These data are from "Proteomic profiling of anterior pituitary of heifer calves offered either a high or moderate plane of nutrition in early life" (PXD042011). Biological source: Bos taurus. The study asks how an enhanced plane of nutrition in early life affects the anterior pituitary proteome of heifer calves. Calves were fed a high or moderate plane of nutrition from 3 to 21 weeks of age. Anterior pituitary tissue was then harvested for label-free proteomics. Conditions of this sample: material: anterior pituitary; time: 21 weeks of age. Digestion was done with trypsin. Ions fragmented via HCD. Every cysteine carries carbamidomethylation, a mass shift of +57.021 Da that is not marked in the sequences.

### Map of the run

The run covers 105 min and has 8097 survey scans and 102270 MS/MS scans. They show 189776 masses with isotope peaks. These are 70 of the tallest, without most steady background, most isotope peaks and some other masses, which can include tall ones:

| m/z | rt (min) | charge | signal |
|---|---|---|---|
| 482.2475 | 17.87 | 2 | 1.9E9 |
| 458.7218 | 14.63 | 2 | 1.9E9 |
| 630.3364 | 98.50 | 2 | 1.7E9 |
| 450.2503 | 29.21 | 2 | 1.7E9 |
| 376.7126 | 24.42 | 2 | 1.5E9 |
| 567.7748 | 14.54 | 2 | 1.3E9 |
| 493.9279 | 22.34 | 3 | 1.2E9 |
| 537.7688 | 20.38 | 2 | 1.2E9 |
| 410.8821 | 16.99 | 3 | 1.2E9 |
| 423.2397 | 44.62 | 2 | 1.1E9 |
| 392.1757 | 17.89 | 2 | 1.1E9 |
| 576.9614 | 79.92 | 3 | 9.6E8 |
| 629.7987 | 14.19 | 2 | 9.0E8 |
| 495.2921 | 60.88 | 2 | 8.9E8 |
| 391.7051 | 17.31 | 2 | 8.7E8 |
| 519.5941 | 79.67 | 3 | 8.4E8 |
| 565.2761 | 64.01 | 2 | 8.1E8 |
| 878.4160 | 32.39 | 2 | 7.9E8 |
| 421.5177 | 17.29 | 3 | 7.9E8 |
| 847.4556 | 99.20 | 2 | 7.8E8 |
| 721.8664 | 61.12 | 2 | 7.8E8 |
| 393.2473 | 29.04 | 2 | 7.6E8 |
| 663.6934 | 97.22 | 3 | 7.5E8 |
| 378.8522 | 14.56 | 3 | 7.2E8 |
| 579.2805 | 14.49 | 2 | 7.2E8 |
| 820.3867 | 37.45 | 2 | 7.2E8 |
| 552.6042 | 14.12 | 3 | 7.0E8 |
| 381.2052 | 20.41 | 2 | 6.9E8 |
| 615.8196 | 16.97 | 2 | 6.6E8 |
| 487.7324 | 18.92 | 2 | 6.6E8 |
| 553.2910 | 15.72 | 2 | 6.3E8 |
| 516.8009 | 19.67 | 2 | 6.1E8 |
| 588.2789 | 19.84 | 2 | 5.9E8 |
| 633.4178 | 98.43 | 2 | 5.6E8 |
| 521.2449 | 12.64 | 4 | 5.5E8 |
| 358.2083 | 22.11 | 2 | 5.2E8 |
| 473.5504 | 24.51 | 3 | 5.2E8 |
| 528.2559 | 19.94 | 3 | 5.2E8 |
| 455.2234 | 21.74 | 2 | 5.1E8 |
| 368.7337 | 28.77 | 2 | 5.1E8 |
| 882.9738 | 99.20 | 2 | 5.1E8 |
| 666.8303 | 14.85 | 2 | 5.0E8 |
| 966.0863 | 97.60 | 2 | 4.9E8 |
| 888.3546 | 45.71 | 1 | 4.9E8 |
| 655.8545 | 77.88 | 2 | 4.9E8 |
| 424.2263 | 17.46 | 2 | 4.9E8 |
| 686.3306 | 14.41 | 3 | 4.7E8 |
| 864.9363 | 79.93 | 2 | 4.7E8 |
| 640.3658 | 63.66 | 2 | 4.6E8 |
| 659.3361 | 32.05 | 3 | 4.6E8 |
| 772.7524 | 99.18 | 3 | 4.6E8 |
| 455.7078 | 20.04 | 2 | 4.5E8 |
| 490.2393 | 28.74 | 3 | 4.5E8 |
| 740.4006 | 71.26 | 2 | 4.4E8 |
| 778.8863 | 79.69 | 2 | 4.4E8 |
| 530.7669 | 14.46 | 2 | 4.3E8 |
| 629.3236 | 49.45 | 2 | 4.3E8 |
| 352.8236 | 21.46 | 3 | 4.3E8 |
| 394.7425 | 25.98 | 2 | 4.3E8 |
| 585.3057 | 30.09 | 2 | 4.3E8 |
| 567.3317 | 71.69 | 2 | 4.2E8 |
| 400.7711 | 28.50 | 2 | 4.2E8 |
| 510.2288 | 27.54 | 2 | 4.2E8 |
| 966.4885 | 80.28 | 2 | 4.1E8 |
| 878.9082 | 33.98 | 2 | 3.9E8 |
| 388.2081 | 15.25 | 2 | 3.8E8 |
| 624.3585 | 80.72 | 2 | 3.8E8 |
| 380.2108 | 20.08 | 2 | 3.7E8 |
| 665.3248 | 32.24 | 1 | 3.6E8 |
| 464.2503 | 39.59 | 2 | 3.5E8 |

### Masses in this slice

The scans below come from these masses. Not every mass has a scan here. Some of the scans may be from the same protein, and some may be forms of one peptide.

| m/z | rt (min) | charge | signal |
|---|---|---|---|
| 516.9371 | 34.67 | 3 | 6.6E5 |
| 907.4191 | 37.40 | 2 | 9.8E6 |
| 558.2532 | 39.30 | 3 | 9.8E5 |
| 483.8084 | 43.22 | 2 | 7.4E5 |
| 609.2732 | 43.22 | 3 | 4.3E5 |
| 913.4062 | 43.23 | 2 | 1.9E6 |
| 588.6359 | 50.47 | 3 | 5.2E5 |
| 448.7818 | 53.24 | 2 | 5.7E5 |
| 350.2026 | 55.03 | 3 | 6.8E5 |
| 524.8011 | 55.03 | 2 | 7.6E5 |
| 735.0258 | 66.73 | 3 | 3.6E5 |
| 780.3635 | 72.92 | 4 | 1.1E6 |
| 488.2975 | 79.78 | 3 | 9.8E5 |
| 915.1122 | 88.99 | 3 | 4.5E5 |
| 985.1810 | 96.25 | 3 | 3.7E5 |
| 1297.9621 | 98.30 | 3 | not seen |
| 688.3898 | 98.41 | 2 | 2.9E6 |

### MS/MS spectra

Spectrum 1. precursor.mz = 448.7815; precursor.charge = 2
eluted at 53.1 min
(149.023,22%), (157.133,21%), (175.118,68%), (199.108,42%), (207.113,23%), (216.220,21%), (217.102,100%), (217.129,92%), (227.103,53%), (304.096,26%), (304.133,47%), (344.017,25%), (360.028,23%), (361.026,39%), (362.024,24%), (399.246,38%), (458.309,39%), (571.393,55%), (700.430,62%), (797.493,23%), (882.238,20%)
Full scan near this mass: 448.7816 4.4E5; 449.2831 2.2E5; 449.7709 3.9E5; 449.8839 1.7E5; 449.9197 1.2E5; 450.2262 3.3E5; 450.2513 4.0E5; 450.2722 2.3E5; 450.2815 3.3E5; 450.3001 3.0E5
Shortlist:
* VPELALVR (secure, 99%)
Source protein: 1-phosphatidylinositol 4,5-bisphosphate phosphodiesterase delta-1 (PLCD1, P10895)
Peak labels: 175.12 y1, 700.43 y6, 571.39 y5, 458.31 y4, 399.25 y7^2+, 797.49 y7

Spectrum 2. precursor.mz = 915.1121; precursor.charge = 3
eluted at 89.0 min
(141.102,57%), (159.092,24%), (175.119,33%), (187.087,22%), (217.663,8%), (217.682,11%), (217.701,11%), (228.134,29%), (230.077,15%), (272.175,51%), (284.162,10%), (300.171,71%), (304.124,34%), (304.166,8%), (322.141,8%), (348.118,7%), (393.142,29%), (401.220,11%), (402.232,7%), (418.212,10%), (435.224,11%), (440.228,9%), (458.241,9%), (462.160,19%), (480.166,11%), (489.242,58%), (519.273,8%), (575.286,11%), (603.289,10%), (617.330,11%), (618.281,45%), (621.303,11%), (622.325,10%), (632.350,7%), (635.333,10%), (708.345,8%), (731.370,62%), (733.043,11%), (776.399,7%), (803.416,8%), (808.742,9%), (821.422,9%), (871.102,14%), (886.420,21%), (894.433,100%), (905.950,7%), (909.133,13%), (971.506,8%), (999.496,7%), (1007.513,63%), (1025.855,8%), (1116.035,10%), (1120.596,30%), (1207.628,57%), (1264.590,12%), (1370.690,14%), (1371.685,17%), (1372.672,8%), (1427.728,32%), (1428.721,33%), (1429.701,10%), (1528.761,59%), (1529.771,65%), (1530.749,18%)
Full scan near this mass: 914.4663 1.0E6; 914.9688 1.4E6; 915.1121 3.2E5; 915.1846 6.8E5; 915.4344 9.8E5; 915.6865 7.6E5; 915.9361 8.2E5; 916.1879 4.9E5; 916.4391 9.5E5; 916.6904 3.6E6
Shortlist:
* VQADVGSIGGMVSHEFQLPVDVGEDR via the M+2 peak (uncertain, 55%)
Source protein: Probable proline--tRNA ligase, mitochondrial (PARS2, A0AAA9T877), if the peptide is right
Peak labels: 175.12 y1, 228.13 b2, 886.42 y8, 575.29 y5, 999.50 y9

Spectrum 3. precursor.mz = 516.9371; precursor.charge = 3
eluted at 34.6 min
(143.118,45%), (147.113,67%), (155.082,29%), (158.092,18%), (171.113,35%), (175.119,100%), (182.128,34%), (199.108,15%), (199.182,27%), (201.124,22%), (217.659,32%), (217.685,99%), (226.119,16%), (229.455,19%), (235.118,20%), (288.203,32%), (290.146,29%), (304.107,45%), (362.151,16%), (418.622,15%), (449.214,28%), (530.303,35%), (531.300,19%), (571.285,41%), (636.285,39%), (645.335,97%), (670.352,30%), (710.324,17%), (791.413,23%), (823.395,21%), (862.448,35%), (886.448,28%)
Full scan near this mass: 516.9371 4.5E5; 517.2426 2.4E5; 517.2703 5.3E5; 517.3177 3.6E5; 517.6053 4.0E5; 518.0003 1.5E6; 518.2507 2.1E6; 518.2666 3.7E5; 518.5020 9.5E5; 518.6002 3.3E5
Shortlist:
* YREPVPHVYFNK (probable, 90%)
Source protein: Sideroflexin-2 (SFXN2, Q5EA43)
Peak labels: 645.34 b5, 147.11 y1, 571.29 y4, 670.35 y5, 449.21 b3

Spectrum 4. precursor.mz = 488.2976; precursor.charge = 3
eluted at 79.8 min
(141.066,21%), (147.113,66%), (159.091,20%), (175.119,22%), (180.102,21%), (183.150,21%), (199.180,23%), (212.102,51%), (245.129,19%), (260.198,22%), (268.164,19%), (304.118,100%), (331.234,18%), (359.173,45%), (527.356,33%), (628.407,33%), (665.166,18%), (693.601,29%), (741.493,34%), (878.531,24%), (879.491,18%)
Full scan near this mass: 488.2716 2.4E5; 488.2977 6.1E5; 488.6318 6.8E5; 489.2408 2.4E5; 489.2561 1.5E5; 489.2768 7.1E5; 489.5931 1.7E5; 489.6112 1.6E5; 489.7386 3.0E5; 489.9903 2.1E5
Shortlist:
* IPNFLHLTPVAIK (secure, 99%)
Source protein: Small ribosomal subunit protein mS35 (MRPS35, Q2YDF6)
Peak labels: 147.11 y1, 359.17 internal PNF, 741.49 y7, 527.36 y5, 628.41 y6, 878.53 y8, 260.20 y2, 183.15 a2, 268.16 internal PVA, 331.23 y3

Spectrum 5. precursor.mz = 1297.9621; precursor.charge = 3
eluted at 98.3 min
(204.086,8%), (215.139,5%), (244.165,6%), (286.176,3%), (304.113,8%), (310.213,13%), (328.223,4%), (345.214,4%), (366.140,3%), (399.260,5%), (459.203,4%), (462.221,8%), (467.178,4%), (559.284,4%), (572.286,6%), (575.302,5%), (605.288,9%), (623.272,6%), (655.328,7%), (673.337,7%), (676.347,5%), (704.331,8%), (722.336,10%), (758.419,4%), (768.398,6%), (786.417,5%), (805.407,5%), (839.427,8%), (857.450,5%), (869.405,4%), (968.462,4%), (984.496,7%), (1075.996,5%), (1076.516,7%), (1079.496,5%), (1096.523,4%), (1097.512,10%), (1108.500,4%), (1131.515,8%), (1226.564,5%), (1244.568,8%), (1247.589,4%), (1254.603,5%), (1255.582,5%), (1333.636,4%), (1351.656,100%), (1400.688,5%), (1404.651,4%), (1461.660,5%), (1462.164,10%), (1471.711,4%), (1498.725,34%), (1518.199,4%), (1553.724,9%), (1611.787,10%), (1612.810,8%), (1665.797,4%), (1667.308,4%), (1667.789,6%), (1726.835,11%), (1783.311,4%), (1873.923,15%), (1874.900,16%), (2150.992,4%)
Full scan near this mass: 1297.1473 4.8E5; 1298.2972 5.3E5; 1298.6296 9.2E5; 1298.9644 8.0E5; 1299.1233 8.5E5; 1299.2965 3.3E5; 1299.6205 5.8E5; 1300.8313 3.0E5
Shortlist:
* LTLACGGIALNSLDDLNPDCLGHAGLVYEYTLGEEK (secure, 99%)
Source protein: T-complex protein 1 subunit zeta (CCT6A, Q3MHL7)
Peak labels: 310.21 b3-H2O, 1462.16 y26^2+ isotope, 1553.72 y28^2+, 1131.52 y9, 462.22 y4, 839.43 y7, 673.34 b7, 655.33 b7-H2O, 768.40 b8-H2O, 399.26 b4, 676.35 y6, 1400.69 y12, 575.30 y5, 857.45 b9, 1461.66 y26^2+, 1076.00 y19^2+, 786.42 b8, 215.14 b2, 2150.99 y19, 758.42 a8, 1665.80 y15, 968.46 y8, 1471.71 y13, 1667.31 y31^2+, 1404.65 y25^2+, 1518.20 y27^2+, 328.22 b3, 559.28 b5, 286.18 internal TLA

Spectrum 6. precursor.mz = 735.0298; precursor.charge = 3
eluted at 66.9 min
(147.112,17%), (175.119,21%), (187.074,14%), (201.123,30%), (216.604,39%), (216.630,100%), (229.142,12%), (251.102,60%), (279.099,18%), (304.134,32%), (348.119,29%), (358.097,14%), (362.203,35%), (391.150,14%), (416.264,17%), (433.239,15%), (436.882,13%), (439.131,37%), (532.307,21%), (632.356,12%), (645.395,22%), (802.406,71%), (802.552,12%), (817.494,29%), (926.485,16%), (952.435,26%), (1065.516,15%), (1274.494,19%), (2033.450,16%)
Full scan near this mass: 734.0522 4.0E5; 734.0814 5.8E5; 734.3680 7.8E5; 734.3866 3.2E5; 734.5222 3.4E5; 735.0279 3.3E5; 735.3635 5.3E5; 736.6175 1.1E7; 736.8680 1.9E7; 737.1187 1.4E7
Shortlist:
* DYCLGPTHEEAITALVASQK (probable, 90%)
Source protein: Probable proline--tRNA ligase, mitochondrial (PARS2, A0AAA9T877)
Peak labels: 251.10 a2, 439.13 b3, 362.20 y3, 645.40 y6, 532.31 y5, 279.10 b2, 147.11 y1, 433.24 y4

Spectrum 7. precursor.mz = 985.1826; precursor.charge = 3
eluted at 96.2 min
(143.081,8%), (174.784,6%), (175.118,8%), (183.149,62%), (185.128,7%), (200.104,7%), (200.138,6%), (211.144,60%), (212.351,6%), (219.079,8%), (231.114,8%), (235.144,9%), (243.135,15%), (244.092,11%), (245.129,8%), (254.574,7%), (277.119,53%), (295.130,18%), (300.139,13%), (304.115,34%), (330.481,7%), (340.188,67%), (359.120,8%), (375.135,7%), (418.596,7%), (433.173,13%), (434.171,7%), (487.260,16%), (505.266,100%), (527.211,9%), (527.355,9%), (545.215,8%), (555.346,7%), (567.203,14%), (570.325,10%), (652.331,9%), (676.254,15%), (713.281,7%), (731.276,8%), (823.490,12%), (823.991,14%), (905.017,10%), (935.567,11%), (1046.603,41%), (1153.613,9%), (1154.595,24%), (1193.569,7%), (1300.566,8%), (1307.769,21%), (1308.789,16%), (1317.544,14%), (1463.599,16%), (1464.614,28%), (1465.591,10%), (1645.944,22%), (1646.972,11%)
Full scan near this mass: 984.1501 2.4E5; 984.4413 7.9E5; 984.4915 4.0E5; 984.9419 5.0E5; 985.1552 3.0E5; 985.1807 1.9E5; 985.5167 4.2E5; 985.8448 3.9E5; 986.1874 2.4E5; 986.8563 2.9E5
Shortlist:
* MSVDQDWPSVYPVAAPFKPSAVPLPVR (probable, 90%)
Source protein: Small ribosomal subunit protein mS35 (MRPS35, Q2YDF6)
Peak labels: 1046.60 y20^2+, 1307.77 y12, 676.25 b6, 823.99 y16^2+ isotope, 300.14 b3-H2O, 433.17 b4, 823.49 y16^2+, 935.57 y9, 905.02 y17^2+, 219.08 b2, 175.12 y1

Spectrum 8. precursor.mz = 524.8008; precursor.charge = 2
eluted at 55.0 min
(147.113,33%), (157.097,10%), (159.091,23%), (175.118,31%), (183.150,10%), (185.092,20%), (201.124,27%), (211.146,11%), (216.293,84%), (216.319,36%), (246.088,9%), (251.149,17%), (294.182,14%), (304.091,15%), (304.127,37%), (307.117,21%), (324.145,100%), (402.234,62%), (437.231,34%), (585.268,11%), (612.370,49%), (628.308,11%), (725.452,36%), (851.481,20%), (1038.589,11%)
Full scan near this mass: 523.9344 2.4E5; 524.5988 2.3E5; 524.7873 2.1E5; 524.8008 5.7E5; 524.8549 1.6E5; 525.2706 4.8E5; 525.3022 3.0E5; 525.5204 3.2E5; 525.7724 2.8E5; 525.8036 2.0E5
Shortlist:
* WHIPIPSAK (secure, 99%)
Source protein: Transmembrane protein 87A (TMEM87A, A0AAA9TJA9)
Peak labels: 324.15 b2, 402.23 y4, 612.37 y6, 725.45 y7, 437.23 b3, 147.11 y1, 201.12 y2-NH3, 159.09 imm W, 185.09 internal PS, 251.15 internal HI, 211.15 internal IP, 183.15 internal IP-CO, 157.10 internal PS-CO

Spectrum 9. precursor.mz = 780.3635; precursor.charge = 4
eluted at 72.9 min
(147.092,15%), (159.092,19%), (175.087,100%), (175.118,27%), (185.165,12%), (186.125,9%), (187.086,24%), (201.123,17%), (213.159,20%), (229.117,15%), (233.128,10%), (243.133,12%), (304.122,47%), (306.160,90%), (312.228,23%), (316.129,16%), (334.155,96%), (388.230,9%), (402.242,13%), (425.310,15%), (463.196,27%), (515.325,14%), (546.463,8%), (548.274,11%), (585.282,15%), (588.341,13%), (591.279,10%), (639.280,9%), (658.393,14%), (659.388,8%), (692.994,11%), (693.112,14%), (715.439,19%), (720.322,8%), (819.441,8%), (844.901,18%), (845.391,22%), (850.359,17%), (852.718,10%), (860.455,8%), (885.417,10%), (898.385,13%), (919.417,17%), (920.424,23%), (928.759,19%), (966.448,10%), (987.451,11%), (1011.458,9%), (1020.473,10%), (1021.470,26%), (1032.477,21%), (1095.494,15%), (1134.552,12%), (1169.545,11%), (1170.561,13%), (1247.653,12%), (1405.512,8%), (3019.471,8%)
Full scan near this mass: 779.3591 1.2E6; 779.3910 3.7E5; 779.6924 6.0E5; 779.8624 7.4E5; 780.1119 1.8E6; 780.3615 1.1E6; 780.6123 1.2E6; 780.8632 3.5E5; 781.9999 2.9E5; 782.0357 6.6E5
Shortlist: no peptide assigned

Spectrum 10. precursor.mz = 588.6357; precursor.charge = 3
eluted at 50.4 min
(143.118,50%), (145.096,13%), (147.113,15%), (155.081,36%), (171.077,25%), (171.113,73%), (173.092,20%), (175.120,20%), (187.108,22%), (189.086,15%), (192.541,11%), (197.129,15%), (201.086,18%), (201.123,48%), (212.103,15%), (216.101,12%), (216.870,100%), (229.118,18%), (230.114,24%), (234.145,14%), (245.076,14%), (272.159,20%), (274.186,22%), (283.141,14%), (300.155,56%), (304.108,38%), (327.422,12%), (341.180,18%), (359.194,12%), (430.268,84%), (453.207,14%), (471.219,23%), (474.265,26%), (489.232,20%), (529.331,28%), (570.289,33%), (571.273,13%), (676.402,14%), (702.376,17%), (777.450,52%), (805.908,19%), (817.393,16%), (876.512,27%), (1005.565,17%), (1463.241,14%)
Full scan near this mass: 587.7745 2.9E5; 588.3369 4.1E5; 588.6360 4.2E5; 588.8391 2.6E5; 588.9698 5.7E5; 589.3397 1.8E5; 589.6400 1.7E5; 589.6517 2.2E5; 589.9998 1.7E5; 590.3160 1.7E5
Shortlist:
* GPPGLHSTSLDLDAEVR (probable, 90%)
Source protein: Exocyst complex component 2 (EXOC2, E1BDW9)
Peak labels: 155.08 b2, 474.27 y4, 274.19 y2, 175.12 y1, 702.38 y6

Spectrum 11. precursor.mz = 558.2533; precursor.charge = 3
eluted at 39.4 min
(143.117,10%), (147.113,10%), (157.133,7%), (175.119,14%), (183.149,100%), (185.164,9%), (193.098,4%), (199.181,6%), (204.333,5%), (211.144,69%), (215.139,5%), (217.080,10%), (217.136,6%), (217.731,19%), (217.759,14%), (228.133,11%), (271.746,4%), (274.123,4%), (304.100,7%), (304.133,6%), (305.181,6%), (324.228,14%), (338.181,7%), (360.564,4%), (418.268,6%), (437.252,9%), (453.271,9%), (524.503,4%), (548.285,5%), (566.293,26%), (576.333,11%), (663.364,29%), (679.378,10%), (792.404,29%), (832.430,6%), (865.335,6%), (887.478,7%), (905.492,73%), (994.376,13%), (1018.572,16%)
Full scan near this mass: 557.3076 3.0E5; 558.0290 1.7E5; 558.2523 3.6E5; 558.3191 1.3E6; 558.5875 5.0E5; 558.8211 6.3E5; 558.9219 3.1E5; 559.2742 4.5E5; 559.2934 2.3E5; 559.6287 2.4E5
Shortlist:
* DEGRYDEEIEVYR (secure, 99%)
Source protein: Transmembrane protein 201 (TMEM201, Q32PF0)
Peak labels: 566.29 y4, 175.12 y1, 994.38 b8, 217.08 a2, 679.38 y5, 437.25 y3, 338.18 y2, 865.34 b7, 548.29 y4-H2O

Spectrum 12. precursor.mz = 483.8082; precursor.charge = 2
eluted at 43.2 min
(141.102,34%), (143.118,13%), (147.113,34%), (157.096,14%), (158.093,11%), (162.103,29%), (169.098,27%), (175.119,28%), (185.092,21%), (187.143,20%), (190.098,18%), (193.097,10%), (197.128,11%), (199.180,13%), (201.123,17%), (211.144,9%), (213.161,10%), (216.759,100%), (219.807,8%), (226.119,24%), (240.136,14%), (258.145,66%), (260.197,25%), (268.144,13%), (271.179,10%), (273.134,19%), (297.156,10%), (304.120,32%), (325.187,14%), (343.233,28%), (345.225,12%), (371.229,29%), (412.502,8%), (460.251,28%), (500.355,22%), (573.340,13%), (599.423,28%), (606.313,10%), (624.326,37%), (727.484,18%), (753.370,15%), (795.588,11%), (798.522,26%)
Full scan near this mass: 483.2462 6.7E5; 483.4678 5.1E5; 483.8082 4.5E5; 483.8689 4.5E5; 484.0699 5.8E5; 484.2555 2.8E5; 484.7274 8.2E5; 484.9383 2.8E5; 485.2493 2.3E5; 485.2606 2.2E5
Shortlist:
* APAQVIVLR (secure, 99%)
Source protein: Transmembrane protein 201 (TMEM201, Q32PF0)
Peak labels: 141.10 a2, 175.12 y1, 599.42 y5, 169.10 b2, 798.52 y7, 500.36 y4, 727.48 y6, 240.14 b3, 158.09 y1-NH3, 297.16 internal PAQ, 271.18 y2-NH3

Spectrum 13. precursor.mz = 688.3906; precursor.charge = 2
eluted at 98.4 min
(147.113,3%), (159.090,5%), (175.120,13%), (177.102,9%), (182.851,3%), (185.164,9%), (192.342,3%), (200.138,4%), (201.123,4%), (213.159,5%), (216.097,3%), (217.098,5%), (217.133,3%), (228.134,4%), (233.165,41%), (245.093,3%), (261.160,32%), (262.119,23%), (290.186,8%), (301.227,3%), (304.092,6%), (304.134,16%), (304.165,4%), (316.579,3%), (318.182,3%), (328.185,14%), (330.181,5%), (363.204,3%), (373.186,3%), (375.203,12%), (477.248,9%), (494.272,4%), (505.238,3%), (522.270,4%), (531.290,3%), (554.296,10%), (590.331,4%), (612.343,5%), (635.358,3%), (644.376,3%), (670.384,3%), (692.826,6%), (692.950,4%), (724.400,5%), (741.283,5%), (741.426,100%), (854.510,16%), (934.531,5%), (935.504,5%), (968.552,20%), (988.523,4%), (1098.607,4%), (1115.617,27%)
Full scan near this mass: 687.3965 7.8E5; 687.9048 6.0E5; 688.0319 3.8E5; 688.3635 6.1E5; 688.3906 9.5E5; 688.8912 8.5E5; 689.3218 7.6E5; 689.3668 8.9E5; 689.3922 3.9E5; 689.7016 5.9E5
Shortlist:
* FLFNLPLNIER (secure, 99%)
Source protein: Exocyst complex component 2 (EXOC2, E1BDW9)
Peak labels: 741.43 y6, 233.17 a2, 261.16 b2, 1115.62 y9, 262.12 internal FN, 968.55 y8, 854.51 y7, 175.12 y1, 375.20 internal LFN, 724.40 y6-NH3, 304.17 y2, 228.13 internal NL, 522.27 b4, 1098.61 y9-NH3, 200.14 internal NL-CO, 635.36 b5, 505.24 b4-NH3, 644.38 y5, 531.29 y4

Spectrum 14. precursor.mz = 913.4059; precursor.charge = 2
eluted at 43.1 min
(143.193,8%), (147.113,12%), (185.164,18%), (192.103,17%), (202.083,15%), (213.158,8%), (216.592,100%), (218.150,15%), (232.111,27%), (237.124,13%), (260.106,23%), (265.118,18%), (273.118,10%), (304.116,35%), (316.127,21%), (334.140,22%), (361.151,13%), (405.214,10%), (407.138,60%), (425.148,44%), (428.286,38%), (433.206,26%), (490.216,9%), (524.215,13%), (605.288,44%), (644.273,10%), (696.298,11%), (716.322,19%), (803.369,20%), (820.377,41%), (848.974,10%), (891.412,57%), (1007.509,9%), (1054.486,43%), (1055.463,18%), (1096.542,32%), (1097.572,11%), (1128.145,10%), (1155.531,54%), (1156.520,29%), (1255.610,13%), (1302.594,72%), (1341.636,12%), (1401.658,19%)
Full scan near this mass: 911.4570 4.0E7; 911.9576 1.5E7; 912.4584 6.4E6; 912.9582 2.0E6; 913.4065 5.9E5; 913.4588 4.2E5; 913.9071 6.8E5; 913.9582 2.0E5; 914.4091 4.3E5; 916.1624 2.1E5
Shortlist:
* YTCVFTYASQGGTNEK (secure, 99%)
Source protein: Myeloid-derived growth factor (MYDGF, P62248)
Peak labels: 1302.59 y12, 407.14 b3-H2O, 891.41 y9, 1155.53 y11, 605.29 y6, 425.15 b3, 1054.49 y10, 820.38 y8, 232.11 internal CV-CO, 260.11 internal CV, 1401.66 y13, 716.32 y7-NH3, 265.12 b2, 524.22 b4, 237.12 a2, 361.15 internal TCV, 147.11 y1, 273.12 internal SQG

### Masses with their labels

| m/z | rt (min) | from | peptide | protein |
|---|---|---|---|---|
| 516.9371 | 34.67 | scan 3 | YREPVPHVYFNK | SFXN2 |
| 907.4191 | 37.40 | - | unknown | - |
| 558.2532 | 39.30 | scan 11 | DEGRYDEEIEVYR | TMEM201 |
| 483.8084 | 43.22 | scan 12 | APAQVIVLR | TMEM201 |
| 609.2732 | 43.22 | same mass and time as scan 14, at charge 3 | YTCVFTYASQGGTNEK | MYDGF |
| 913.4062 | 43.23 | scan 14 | YTCVFTYASQGGTNEK | MYDGF |
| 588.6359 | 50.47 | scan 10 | GPPGLHSTSLDLDAEVR | EXOC2 |
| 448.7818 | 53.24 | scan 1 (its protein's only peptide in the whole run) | VPELALVR | PLCD1 (rests on one peptide) |
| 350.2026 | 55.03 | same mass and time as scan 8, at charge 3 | WHIPIPSAK | TMEM87A |
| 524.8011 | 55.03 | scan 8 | WHIPIPSAK | TMEM87A |
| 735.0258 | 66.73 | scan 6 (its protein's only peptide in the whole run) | DYCLGPTHEEAITALVASQK | PARS2 (rests on one peptide) |
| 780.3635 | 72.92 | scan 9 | unknown | - |
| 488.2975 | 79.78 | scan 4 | IPNFLHLTPVAIK | MRPS35 |
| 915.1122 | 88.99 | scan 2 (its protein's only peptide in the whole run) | VQADVGSIGGMVSHEFQLPVDVGEDR via the M+2 peak (uncertain) | PARS2, if the peptide is right (rests on one peptide) |
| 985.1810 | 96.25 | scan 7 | MSVDQDWPSVYPVAAPFKPSAVPLPVR | MRPS35 |
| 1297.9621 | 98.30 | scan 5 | LTLACGGIALNSLDDLNPDCLGHAGLVYEYTLGEEK | CCT6A |
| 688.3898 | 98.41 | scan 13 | FLFNLPLNIER | EXOC2 |

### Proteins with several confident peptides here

- Scans 4 and 7: 2 peptides of Small ribosomal subunit protein mS35 (MRPS35, Q2YDF6). These scans cover residues 62-88 and 110-122 of its 325 residues.
- Scans 10 and 13: 2 peptides of Exocyst complex component 2 (EXOC2, E1BDW9). These scans cover residues 282-292 and 398-414 of its 924 residues.
- Scans 11 and 12: 2 peptides of Transmembrane protein 201 (TMEM201, Q32PF0). These scans cover residues 142-154 and 211-219 of its 393 residues.